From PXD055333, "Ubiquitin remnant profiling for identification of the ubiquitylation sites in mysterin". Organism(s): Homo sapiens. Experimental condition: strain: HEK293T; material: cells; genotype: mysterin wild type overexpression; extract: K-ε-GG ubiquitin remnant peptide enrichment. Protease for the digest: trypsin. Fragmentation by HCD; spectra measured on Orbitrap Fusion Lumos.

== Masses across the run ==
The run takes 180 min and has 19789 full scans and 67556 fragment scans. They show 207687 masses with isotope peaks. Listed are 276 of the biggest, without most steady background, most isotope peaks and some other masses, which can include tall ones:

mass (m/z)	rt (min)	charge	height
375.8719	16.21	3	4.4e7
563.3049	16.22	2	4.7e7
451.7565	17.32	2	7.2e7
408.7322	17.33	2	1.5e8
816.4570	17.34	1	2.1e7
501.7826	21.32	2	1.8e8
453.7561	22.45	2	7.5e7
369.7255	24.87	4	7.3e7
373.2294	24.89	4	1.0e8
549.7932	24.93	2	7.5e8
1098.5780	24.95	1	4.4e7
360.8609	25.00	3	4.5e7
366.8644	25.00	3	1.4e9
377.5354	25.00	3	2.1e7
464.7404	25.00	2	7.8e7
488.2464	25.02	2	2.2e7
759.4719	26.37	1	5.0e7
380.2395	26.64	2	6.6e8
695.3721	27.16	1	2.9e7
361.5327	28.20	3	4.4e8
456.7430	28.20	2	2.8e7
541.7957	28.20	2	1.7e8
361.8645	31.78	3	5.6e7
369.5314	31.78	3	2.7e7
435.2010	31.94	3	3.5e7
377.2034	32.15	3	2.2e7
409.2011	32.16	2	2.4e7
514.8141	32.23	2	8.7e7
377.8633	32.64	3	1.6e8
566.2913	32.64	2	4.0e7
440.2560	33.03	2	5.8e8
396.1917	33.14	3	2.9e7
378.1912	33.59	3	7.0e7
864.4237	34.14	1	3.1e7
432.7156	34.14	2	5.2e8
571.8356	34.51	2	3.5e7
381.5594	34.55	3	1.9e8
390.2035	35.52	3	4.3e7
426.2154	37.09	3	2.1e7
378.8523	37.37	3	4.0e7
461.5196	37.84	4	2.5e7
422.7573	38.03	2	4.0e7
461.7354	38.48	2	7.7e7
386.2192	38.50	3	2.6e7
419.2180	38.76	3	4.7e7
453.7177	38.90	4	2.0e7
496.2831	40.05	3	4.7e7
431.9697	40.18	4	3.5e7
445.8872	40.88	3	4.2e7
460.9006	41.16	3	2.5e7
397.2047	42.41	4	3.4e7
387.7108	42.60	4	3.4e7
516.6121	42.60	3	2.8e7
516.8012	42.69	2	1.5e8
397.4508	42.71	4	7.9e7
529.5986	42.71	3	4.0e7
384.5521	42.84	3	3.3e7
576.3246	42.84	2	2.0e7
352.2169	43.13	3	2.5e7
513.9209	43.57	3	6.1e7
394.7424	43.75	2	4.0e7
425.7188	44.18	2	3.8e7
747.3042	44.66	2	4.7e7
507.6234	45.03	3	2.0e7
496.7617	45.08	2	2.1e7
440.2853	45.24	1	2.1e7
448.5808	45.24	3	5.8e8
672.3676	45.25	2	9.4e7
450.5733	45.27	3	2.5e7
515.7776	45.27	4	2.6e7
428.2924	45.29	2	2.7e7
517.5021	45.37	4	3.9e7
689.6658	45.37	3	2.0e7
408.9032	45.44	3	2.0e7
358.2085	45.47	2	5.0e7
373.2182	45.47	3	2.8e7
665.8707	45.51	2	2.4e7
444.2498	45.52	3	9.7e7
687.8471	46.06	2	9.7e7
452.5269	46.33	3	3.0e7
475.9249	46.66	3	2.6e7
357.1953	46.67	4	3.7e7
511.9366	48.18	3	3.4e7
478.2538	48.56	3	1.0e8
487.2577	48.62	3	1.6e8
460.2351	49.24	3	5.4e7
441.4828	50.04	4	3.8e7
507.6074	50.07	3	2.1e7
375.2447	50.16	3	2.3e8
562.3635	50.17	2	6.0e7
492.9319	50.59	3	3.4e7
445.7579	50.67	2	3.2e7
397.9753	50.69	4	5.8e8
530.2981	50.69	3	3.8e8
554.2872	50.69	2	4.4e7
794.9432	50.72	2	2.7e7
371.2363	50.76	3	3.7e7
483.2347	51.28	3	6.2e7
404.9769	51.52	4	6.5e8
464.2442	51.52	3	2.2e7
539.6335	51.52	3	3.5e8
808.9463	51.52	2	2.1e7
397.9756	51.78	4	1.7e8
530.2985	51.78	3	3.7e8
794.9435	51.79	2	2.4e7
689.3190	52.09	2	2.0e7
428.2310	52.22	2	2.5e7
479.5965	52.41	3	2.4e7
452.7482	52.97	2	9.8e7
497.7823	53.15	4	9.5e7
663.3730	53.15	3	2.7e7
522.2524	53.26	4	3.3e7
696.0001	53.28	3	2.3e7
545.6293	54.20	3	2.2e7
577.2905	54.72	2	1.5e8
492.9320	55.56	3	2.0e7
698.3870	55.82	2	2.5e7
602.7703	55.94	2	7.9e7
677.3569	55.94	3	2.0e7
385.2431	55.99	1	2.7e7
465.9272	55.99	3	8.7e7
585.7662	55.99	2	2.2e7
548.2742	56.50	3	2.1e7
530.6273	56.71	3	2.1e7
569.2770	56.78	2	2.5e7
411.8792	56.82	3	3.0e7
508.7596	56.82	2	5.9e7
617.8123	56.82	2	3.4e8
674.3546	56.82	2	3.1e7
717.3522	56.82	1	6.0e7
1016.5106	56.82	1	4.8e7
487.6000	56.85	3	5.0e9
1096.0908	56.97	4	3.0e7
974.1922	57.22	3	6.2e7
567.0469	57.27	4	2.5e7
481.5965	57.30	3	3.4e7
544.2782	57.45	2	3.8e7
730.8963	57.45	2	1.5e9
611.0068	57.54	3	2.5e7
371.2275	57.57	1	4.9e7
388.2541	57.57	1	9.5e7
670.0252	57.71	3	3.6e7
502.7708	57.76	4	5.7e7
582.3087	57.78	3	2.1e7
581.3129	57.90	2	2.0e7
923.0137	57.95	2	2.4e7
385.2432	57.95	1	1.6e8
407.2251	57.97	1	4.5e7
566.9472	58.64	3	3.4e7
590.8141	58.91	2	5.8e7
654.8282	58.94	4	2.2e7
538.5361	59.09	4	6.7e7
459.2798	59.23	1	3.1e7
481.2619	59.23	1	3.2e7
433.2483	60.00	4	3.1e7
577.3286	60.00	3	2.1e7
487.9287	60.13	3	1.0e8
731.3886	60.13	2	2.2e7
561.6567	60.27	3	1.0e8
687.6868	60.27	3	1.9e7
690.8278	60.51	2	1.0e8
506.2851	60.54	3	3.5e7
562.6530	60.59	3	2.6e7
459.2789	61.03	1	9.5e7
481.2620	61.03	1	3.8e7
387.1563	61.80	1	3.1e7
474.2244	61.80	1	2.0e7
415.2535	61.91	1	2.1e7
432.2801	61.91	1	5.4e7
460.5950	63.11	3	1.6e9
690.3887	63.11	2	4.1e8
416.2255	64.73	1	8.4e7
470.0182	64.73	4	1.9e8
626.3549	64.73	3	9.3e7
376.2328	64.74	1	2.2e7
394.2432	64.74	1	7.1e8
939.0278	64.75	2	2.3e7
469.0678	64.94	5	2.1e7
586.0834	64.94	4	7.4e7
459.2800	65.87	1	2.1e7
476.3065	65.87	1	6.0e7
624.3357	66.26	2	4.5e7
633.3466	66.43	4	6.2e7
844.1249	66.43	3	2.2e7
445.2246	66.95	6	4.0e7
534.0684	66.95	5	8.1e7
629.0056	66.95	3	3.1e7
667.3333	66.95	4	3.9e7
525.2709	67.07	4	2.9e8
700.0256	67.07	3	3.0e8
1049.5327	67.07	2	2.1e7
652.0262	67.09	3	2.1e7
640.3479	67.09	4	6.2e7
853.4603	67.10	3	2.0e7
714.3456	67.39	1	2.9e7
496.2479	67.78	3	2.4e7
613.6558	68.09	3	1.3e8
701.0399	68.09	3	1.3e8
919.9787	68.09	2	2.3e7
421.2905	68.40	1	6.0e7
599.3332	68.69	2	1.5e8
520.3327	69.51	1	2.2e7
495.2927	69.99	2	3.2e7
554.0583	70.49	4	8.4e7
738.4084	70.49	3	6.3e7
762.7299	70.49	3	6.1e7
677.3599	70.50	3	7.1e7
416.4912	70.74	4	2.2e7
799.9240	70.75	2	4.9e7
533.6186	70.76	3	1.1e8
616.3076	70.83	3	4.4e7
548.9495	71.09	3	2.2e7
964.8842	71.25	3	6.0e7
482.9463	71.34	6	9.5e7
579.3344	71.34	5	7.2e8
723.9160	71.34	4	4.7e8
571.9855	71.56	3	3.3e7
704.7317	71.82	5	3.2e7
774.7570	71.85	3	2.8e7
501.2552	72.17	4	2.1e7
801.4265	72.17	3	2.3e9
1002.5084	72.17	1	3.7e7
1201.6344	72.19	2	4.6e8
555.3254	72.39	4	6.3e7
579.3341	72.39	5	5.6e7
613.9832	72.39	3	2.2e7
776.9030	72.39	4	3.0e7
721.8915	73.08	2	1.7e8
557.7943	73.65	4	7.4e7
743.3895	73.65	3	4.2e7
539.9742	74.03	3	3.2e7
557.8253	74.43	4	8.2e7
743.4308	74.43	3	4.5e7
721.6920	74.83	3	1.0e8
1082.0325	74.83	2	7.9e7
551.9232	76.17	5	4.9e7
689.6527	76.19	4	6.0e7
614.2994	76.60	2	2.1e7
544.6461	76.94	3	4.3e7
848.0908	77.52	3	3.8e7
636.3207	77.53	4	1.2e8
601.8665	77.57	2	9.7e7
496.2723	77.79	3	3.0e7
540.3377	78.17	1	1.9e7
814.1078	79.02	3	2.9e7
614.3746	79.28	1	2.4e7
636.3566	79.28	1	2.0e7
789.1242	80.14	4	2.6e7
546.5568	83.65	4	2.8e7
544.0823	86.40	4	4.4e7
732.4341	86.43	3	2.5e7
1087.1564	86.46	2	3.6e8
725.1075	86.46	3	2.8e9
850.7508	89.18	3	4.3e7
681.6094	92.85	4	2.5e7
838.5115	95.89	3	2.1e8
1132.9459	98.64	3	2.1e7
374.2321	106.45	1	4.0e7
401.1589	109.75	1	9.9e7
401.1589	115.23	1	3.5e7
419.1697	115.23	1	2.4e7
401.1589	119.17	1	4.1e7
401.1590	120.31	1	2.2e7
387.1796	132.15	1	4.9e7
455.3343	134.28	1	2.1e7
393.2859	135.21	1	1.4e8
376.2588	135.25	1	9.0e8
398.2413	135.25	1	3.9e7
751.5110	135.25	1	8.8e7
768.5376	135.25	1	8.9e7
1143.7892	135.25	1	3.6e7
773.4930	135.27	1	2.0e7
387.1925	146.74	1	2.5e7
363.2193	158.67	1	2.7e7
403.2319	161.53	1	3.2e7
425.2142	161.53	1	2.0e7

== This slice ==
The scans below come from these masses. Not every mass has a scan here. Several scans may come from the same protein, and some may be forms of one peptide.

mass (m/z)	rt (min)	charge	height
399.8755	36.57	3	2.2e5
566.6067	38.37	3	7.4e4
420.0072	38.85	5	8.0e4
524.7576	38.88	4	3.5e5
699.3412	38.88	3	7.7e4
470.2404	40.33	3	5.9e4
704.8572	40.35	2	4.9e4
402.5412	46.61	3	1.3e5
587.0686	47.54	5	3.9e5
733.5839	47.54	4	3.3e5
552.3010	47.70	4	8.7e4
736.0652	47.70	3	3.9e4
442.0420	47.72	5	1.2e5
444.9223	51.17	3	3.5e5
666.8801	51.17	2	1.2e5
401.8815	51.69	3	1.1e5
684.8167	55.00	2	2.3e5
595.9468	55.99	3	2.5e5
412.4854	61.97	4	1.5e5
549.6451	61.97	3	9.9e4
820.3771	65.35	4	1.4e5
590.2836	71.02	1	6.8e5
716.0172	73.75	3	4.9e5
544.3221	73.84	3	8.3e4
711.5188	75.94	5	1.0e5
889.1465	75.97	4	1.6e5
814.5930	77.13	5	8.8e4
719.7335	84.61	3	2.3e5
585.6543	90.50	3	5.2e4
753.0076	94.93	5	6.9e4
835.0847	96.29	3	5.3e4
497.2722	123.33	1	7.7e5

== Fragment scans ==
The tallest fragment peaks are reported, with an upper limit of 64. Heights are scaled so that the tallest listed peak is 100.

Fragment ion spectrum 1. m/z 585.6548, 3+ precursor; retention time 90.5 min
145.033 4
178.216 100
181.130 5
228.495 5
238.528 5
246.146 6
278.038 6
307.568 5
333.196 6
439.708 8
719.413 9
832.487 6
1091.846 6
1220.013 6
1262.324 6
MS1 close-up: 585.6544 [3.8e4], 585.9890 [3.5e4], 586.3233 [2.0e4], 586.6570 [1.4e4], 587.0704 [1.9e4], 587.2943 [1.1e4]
What each peak is:
ion	m/z
y2	333.20
y6	719.41
y7	832.49
Rank 1: QYFIEK(gg)LTATIWK (90%)
From: NF-kappa-B-repressing factor (NKRF, O15226)

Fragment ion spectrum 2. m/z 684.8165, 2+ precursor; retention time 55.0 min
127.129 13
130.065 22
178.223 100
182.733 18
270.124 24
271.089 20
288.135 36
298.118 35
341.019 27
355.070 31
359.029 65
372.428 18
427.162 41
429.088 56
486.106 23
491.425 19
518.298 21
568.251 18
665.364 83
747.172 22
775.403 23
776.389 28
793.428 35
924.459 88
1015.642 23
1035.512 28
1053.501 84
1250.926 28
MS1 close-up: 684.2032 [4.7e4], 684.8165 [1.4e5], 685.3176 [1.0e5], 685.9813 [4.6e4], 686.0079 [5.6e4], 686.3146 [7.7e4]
What each peak is:
ion	m/z
y3	518.30
y4	665.36
y5	793.43
y6	924.46
y7	1053.50
y5-18	775.40
y5-17	776.39
y7-18	1035.51
b2-18	298.12
b3-18	427.16
a2	288.14
Rank 1: EWEMQFK(gg)EK (55%); or EWEMQFKEK(gg) (45%)
The doubt is over which residue is modified.
From: Membrane-associated progesterone receptor component 2 (PGRMC2, O15173)

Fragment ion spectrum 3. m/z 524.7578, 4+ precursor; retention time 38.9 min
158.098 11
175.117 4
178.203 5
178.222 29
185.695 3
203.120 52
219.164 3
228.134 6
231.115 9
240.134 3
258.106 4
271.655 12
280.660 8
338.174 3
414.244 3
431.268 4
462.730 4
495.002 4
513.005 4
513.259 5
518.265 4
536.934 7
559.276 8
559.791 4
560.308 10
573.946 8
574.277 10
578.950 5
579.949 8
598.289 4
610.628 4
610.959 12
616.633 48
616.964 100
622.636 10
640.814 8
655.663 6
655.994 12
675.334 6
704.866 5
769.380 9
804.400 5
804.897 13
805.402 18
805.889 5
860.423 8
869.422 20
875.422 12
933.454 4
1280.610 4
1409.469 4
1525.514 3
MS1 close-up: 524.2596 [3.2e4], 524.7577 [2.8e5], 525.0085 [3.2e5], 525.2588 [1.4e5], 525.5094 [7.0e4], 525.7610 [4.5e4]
What each peak is:
ion	m/z
y1	175.12
y3	431.27
y4	560.31
y4^2+	280.66
y5	675.33
y5^2+	338.17
y6	804.40
y7	875.42
y8^2+	559.28
y9	1280.61
y9^2+	640.81
y10^2+	704.87
y11^2+	769.38
y11^3+	513.26
y12^2+	804.90
y12^3+	536.93
y13^2+	869.42
y13^3+	579.95
y14^2+	933.45
y14^3+	622.64
y15^3+	655.66
b2	231.12
y3-17	414.24
y4-18^2+	271.66
y13-18^2+	860.42
a2	203.12
internal VQ	228.13
internal QE	258.11
y15^3+ M+1	655.99
y12^2+ M+1	805.40
Rank 1: MVQEAEKYK(gg)AEDEKQR (98%)
From: Heat shock cognate 71 kDa protein (HSPA8, P11142)

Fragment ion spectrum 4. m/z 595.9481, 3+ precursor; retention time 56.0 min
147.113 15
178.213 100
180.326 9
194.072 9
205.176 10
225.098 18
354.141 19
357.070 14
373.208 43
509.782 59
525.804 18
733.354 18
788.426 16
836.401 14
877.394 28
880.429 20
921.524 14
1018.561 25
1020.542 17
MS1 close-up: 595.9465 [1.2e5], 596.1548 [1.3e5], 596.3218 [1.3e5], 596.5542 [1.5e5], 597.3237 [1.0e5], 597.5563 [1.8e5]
What each peak is:
ion	m/z
y1	147.11
y3	373.21
y6	733.35
y7	880.43
b2	225.10
b3	354.14
Rank 1: SHEFYK(gg)FC(cam)SLPEK (99%)
From: Tripeptidyl-peptidase 2 (TPP2, P29144)

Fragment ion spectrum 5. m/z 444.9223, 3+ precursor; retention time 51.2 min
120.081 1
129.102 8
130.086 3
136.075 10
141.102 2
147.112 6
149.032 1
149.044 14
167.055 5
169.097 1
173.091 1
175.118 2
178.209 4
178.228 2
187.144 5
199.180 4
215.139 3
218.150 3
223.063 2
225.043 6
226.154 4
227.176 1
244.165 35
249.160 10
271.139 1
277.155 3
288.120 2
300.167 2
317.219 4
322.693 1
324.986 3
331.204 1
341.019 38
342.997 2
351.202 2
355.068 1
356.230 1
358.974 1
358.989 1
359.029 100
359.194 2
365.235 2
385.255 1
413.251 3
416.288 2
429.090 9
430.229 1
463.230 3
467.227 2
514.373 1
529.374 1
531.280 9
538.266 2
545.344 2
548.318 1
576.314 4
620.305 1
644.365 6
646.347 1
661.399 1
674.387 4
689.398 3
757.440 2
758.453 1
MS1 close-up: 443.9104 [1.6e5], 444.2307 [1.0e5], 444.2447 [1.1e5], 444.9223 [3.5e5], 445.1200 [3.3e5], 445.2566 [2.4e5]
What each peak is:
ion	m/z
y1	147.11
y2	244.17
y3	359.19
y4	430.23
y5	531.28
y6	644.37
y7	757.44
b2	277.16
b4	576.31
b5	689.40
y1-18	129.10
y1-17	130.09
y2-18	226.15
a2	249.16
a4	548.32
a5	661.40
internal TAD	288.12
internal GK(gg)I	413.25
internal YGK(gg)	463.23
immonium Y	136.08
Rank 1: LYGK(gg)IITADPK (99%)
From: KIF-binding protein (KIFBP, Q96EK5)

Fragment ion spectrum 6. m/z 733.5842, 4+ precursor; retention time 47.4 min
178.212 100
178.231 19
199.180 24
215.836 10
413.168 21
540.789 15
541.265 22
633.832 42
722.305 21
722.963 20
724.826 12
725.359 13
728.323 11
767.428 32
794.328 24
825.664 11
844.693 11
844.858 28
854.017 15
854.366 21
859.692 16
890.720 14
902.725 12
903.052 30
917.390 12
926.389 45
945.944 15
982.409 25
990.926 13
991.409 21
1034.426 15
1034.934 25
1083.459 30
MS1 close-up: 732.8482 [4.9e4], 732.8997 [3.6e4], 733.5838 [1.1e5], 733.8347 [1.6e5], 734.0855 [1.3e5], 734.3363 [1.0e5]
What each peak is:
ion	m/z
y12^2+	794.33
y13^2+	844.86
y14^2+	926.39
y16^2+	1034.43
y17^3+	722.31
y21^3+	859.69
b7	767.43
b10^2+	540.79
y14-18^2+	917.39
a2	199.18
internal PGEE	413.17
y16^2+ M+1	1034.93
Rank 1: LLKPGEEPSEYTDEEDTKDHNK(gg)QD (45%); or LLKPGEEPSEYTDEEDTK(gg)DHNKQD (40%)
The doubt is over which residue is modified.
From: Membrane-associated progesterone receptor component 2 (PGRMC2, O15173)

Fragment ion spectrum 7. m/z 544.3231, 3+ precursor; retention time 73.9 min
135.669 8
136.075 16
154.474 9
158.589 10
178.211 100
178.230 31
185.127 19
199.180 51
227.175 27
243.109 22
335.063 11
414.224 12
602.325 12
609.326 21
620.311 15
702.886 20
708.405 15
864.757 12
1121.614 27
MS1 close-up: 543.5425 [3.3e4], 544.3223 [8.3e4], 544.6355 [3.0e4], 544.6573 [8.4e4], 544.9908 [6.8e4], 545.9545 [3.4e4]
What each peak is:
ion	m/z
y5	609.33
y6	708.41
y9	1121.61
y12^2+	702.89
b2	227.18
y10-17^2+	602.33
a2	199.18
Rank 1: ILLAVNGK(gg)VFDVTK (90%)
From: Membrane-associated progesterone receptor component 2 (PGRMC2, O15173)

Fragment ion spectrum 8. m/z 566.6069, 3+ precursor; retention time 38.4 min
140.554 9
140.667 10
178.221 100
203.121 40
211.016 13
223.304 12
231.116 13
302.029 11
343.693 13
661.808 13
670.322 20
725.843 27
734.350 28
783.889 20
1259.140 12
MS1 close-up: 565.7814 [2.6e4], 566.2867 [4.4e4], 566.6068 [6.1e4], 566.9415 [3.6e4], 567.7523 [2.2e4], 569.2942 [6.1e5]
Compared with scan 3, this peptide measures about 398.20 Da lighter. The peaks in common include scan 3's b2. Moved by the same mass, divided by the ion's charge: scan 3's y13^2+ to 670.32 (y11^2+ here), y14^2+ to 734.35 (y12^2+ here).
What each peak is:
ion	m/z
y11^2+	670.32
y12^2+	734.35
y13^2+	783.89
b2	231.12
y11-17^2+	661.81
y12-17^2+	725.84
a2	203.12
Rank 1: MVQEAEKYKAEDEK (60%)
From: Heat shock cognate 71 kDa protein (HSPA8, P11142), if the peptide is right

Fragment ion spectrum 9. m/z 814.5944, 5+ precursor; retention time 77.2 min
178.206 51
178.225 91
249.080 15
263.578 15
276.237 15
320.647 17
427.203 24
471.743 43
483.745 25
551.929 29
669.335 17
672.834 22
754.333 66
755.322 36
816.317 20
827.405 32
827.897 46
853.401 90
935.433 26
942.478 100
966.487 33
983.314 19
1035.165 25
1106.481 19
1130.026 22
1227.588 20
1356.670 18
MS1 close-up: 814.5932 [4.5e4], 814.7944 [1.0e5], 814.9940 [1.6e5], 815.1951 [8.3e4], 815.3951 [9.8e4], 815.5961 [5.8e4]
What each peak is:
ion	m/z
y7	942.48
y7^2+	471.74
y10	1227.59
y11	1356.67
y14^2+	827.41
y14^3+	551.93
y16^2+	935.43
y27^3+	1035.17
b6^2+	320.65
b7	754.33
b8	853.40
b8^2+	427.20
b9	966.49
b9^2+	483.75
Rank 1: HC(cam)LSAANVIFGQTGK(gg)ISATEDTPEAEGEVPELYHQR (90%)
From: KIF-binding protein (KIFBP, Q96EK5)

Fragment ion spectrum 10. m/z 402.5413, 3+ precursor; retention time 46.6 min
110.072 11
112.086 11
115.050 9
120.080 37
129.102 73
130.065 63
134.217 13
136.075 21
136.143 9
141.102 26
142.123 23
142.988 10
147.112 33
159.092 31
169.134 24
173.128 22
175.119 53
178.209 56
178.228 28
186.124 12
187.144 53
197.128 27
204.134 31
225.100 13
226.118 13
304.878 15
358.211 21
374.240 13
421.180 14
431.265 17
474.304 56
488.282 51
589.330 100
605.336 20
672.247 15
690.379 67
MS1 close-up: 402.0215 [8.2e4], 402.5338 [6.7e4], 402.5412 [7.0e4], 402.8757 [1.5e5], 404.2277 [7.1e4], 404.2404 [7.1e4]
What each peak is:
ion	m/z
y1	147.11
y2	204.13
y4	374.24
y5	431.27
y6	488.28
y7	589.33
y1-18	129.10
y2-18	186.12
immonium W	159.09
Rank 1: K(gg)MGWTGGGLGK (99%)
From: NF-kappa-B-repressing factor (NKRF, O15226)

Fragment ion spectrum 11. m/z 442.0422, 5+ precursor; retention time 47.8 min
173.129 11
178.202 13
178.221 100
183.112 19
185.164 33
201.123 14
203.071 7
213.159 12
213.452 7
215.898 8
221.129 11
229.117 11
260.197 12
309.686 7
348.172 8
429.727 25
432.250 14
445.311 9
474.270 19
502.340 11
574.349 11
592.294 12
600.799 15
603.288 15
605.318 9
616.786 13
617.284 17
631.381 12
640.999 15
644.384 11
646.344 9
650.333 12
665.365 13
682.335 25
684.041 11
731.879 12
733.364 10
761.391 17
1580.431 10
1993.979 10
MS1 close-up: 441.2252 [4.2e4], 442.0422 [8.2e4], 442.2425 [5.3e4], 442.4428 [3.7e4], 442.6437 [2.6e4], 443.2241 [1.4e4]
What each peak is:
ion	m/z
y2	260.20
y3	502.34
y4	631.38
b2	213.16
b11^2+	650.33
b12^2+	731.88
a2	185.16
Rank 1: VLQC(cam)HKPVHAEYLEK(gg)LK (85%)
From: Diphosphoinositol polyphosphate phosphohydrolase 3-alpha (NUDT10, Q8NFP7) (or a close relative)

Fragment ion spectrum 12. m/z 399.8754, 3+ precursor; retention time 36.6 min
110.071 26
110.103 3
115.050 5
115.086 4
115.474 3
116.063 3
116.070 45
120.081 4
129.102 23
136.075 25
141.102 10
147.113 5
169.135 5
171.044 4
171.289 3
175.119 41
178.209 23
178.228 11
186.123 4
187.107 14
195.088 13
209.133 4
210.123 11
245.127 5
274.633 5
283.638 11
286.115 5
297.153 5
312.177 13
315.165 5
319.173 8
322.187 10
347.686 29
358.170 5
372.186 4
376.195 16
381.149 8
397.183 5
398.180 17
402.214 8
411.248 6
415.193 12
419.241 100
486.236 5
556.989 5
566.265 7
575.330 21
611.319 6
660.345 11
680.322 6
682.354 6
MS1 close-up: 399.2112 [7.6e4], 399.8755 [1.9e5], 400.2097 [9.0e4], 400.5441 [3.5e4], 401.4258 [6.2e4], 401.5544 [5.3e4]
What each peak is:
ion	m/z
y1	175.12
y2	322.19
y3	419.24
y3^2+	210.12
y5	575.33
b2	195.09
b4	381.15
y3-17	402.21
immonium H	110.07
immonium F	120.08
Rank 1: HGGEK(gg)GVPFR (99%)
From: Alpha-globin transcription factor CP2 (TFCP2, Q12800) (or a close relative)

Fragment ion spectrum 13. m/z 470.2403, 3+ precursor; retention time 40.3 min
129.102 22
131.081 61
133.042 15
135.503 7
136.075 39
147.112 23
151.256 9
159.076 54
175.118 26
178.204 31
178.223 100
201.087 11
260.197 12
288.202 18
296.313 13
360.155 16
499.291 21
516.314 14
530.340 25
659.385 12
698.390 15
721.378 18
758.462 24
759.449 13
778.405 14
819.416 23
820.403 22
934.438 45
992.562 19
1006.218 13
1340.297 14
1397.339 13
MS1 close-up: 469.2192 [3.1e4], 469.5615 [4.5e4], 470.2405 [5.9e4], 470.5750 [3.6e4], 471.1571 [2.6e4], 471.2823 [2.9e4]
What each peak is:
ion	m/z
y1	147.11
y2	260.20
y4	516.31
y5	758.46
y7	992.56
b2	159.08
y1-18	129.10
y4-17	499.29
a2	131.08
immonium Y	136.08
Rank 1: SAEEAYK(gg)QQIK (99%)
From: NF-kappa-B-repressing factor (NKRF, O15226)

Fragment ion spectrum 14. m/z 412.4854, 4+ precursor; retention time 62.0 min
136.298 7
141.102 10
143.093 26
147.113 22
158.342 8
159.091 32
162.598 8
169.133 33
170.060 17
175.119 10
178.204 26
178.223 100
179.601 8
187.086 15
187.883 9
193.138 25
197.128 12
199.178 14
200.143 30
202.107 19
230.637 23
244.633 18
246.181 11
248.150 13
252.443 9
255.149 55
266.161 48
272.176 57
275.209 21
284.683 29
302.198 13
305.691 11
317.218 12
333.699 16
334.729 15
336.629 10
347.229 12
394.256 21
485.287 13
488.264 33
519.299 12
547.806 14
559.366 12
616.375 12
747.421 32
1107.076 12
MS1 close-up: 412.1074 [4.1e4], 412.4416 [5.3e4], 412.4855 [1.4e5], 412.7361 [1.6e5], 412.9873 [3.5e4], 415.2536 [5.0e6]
What each peak is:
ion	m/z
y1	147.11
y2	246.18
y3	317.22
y4	559.37
y5	616.38
y6	747.42
y9^2+	547.81
a2	272.18
internal PVGPH	488.26
immonium W	159.09
Rank 1: WLPVGPHIMGK(gg)AVK (99%)
From: Thiol S-methyltransferase TMT1B (TMT1B, Q6UX53)

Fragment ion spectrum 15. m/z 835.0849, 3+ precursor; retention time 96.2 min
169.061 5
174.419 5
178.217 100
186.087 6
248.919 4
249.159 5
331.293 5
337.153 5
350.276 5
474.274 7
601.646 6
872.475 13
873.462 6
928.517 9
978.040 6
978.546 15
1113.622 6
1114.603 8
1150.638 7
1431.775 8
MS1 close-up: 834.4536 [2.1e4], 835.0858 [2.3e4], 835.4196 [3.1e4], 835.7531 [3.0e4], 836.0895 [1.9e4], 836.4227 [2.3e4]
What each peak is:
ion	m/z
y4	474.27
y10	1114.60
y13	1431.78
b2	186.09
b2-17	169.06
Rank 1: GQDEASAGGIWGFIK(gg)GVAGNPMVK (60%)
From: Protein PRRC1 (PRRC1, Q96M27), if the peptide is right

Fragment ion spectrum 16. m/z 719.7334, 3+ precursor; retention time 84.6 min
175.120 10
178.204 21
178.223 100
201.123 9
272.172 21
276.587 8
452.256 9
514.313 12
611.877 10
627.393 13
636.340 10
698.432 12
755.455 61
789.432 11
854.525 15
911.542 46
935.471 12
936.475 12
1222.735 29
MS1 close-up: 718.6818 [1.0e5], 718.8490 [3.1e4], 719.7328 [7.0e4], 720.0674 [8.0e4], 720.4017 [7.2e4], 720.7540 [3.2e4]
What each peak is:
ion	m/z
y1	175.12
y2	272.17
y3	514.31
y4	627.39
y5	698.43
y6	755.46
y7	854.53
y8	911.54
y11	1222.74
y11^2+	611.88
b8	935.47
b8 M+1	936.48
Rank 1: MSVFQTQLPTLGVGALK(gg)PR (99%)
From: Protein transport protein Sec24A (SEC24A, O95486)

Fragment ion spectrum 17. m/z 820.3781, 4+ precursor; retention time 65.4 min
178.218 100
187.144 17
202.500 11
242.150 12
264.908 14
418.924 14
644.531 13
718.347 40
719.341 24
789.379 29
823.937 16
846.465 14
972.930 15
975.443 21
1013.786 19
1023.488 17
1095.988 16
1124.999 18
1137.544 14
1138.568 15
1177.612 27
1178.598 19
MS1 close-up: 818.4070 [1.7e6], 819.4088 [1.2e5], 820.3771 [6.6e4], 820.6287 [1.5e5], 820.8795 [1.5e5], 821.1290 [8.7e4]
What each peak is:
ion	m/z
y6	718.35
y7	789.38
b2	242.15
b10	1137.54
b19^2+	1095.99
b17-18^2+	972.93
Rank 1: LQNGDLDHMIPQHC(cam)SSELDGK(gg)APMVDEK (60%)
From: Metal cation symporter ZIP14 (SLC39A14, Q15043), if the peptide is right

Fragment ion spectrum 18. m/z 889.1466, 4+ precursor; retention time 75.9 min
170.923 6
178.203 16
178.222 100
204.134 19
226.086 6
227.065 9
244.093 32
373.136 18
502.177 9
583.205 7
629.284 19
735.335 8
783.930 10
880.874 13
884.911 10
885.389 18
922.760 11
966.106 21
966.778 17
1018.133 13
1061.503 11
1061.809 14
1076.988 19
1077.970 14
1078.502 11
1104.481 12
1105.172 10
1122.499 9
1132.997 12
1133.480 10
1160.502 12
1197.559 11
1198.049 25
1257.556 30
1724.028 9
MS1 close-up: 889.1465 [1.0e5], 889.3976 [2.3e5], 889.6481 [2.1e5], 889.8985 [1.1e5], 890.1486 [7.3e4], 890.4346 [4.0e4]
What each peak is:
ion	m/z
y2	204.13
y11	1257.56
y11^2+	629.28
y19^2+	1076.99
y24^3+	966.11
y26^3+	1018.13
b2	244.09
b3	373.14
b4	502.18
b9	1160.50
b20^2+	1197.56
b2-18	226.09
b2-17	227.07
Rank 1: DQEEGVMEK(gg)LQNGDLDHMIPQHC(cam)SSELDGK (90%)
From: Metal cation symporter ZIP14 (SLC39A14, Q15043)

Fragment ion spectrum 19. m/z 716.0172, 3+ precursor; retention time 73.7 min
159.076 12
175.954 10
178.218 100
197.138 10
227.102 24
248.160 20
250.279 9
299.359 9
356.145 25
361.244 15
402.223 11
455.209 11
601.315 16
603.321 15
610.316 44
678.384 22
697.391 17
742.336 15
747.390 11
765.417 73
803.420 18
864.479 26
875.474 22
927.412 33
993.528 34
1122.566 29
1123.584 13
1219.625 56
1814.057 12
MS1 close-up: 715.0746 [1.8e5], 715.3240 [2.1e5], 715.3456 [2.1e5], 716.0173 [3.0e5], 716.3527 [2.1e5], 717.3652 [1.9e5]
What each peak is:
ion	m/z
y2	248.16
y3	361.24
y6	678.38
y7	765.42
y8	864.48
y9	993.53
y10	1122.57
y11	1219.63
y11^2+	610.32
b7	927.41
y11-18^2+	601.32
b7-18^2+	455.21
a2	159.08
internal PE	227.10
internal PEE	356.15
Rank 1: GETK(gg)SFYPEEVSSMVLTK (90%)
From: Heat shock cognate 71 kDa protein (HSPA8, P11142)

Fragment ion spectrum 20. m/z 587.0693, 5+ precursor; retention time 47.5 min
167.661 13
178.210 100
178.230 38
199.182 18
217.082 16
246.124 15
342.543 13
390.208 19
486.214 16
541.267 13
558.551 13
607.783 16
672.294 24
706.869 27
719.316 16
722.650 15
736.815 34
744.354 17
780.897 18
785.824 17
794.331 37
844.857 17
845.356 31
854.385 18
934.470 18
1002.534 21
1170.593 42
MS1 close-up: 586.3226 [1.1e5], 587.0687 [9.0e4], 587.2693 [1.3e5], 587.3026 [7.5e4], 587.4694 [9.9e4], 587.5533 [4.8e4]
What each peak is:
ion	m/z
y9^2+	607.78
y10^2+	672.29
y11^2+	736.82
y12^2+	794.33
y13^2+	844.86
y12-17^2+	785.82
b9-17	934.47
a2	199.18
y13^2+ M+1	845.36
Rank 1: LLKPGEEPSEYTDEEDTKDHNK(gg)QD (30%); or LLKPGEEPSEYTDEEDTK(gg)DHNKQD (30%)
The doubt is over which residue is modified.
From: Membrane-associated progesterone receptor component 2 (PGRMC2, O15173), if the peptide is right

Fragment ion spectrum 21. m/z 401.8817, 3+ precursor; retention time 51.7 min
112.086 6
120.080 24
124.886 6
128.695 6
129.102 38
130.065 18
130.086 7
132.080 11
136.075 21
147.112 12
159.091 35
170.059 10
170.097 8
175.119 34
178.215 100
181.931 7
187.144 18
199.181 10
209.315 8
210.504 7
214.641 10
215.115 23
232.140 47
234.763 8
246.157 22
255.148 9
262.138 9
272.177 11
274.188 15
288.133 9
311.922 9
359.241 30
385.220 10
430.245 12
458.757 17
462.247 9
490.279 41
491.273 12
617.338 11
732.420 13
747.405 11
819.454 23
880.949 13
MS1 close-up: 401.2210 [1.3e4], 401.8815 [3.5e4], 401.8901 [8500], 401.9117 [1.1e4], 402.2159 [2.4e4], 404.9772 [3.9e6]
What each peak is:
ion	m/z
y1	175.12
y2	246.16
y3	359.24
y4	490.28
y5	732.42
y6	819.45
y7^2+	458.76
b2	288.13
immonium R-17	112.09
immonium W	159.09
Rank 1: WTPSK(gg)MIAR (99%)
From: Deoxyhypusine synthase (DHPS, P49366)

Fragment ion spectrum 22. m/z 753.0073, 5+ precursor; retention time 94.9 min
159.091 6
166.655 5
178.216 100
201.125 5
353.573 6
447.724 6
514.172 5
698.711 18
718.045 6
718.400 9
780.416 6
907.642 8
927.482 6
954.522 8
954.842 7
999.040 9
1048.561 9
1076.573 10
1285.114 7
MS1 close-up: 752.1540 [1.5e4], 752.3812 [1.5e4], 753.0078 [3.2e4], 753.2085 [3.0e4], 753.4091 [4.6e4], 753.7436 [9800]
What each peak is: nothing assigned
Rank 1: not identified

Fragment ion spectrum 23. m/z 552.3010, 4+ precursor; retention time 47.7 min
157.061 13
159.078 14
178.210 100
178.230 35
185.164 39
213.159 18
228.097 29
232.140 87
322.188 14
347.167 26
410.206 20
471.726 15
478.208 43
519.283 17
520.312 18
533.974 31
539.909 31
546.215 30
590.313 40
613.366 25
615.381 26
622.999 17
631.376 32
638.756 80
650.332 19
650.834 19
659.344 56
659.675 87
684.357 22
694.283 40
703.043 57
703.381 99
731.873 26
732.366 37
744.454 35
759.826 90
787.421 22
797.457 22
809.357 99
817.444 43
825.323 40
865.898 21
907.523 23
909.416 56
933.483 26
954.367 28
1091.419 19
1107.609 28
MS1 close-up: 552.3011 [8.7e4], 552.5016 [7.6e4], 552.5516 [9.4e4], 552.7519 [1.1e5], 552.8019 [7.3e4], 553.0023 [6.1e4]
Same neutral mass as scan 11, in a different charge state and at about the same time. The peaks in common include that scan's b2, b11^2+, b12^2+ and y4.
What each peak is:
ion	m/z
y4	631.38
y5	744.45
y6	907.52
y8	1107.61
y14^2+	933.48
y16^3+	703.04
b2	213.16
b11^2+	650.33
b12^2+	731.87
y4-18	613.37
a2	185.16
b11^2+ M+1	650.83
y16^3+ M+1	703.38
Rank 1: VLQC(cam)HKPVHAEYLEK(gg)LK (85%)
From: Diphosphoinositol polyphosphate phosphohydrolase 3-alpha (NUDT10, Q8NFP7) (or a close relative)

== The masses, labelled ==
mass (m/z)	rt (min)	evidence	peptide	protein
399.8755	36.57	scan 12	HGGEK(gg)GVPFR	TFCP2 (or a close relative)
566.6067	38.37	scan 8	MVQEAEKYKAEDEK (uncertain)	HSPA8, if the peptide is right
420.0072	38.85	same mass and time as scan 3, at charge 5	MVQEAEKYK(gg)AEDEKQR	HSPA8
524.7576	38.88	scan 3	MVQEAEKYK(gg)AEDEKQR	HSPA8
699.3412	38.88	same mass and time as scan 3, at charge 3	MVQEAEKYK(gg)AEDEKQR	HSPA8
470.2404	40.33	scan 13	SAEEAYK(gg)QQIK	NKRF
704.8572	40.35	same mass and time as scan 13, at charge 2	SAEEAYK(gg)QQIK	NKRF
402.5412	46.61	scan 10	K(gg)MGWTGGGLGK	NKRF
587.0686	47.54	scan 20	LLKPGEEPSEYTDEEDTKDHNK(gg)QD (only a guess)	PGRMC2, if the peptide is right
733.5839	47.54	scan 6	LLKPGEEPSEYTDEEDTKDHNK(gg)QD (site uncertain)	PGRMC2
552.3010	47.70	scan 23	VLQC(cam)HKPVHAEYLEK(gg)LK	NUDT10 (or a close relative)
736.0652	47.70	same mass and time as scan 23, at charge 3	VLQC(cam)HKPVHAEYLEK(gg)LK	NUDT10 (or a close relative)
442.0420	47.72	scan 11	VLQC(cam)HKPVHAEYLEK(gg)LK	NUDT10 (or a close relative)
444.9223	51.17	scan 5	LYGK(gg)IITADPK	KIFBP
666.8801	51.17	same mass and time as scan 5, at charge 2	LYGK(gg)IITADPK	KIFBP
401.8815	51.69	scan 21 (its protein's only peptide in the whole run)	WTPSK(gg)MIAR	DHPS (rests on one peptide)
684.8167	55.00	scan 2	EWEMQFK(gg)EK (site uncertain)	PGRMC2
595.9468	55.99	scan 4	SHEFYK(gg)FC(cam)SLPEK	TPP2
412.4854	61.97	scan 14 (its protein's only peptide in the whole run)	WLPVGPHIMGK(gg)AVK	TMT1B (rests on one peptide)
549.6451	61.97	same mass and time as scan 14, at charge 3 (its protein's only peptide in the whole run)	WLPVGPHIMGK(gg)AVK	TMT1B (rests on one peptide)
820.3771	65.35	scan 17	LQNGDLDHMIPQHC(cam)SSELDGK(gg)APMVDEK (uncertain)	SLC39A14, if the peptide is right
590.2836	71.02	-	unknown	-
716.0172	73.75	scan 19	GETK(gg)SFYPEEVSSMVLTK	HSPA8
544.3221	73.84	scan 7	ILLAVNGK(gg)VFDVTK	PGRMC2
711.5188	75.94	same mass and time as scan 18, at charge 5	DQEEGVMEK(gg)LQNGDLDHMIPQHC(cam)SSELDGK	SLC39A14
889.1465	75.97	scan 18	DQEEGVMEK(gg)LQNGDLDHMIPQHC(cam)SSELDGK	SLC39A14
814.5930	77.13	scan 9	HC(cam)LSAANVIFGQTGK(gg)ISATEDTPEAEGEVPELYHQR	KIFBP
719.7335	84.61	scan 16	MSVFQTQLPTLGVGALK(gg)PR	SEC24A
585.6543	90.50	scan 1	QYFIEK(gg)LTATIWK	NKRF
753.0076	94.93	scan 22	unknown	-
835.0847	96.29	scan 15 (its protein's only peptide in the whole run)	GQDEASAGGIWGFIK(gg)GVAGNPMVK (uncertain)	PRRC1, if the peptide is right (rests on one peptide)
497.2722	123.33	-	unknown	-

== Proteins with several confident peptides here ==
- Scans 1, 10 and 13: 3 peptides of NF-kappa-B-repressing factor (NKRF, O15226). These scans cover residues 171-183, 540-550 and 561-571 of its 690 residues.
- Scans 2, 6 and 7: 3 peptides of Membrane-associated progesterone receptor component 2 (PGRMC2, O15173). These scans cover residues 119-132, 185-193 and 200-223 of its 223 residues. Scan 20 may belong here too.
- Scans 3 and 19: 2 peptides of Heat shock cognate 71 kDa protein (HSPA8, P11142). These scans cover residues 109-126 and 518-533 of its 646 residues. Scan 8 may belong here too.
- Scans 5 and 9: 2 peptides of KIF-binding protein (KIFBP, Q96EK5). These scans cover residues 271-306 and 553-563 of its 621 residues.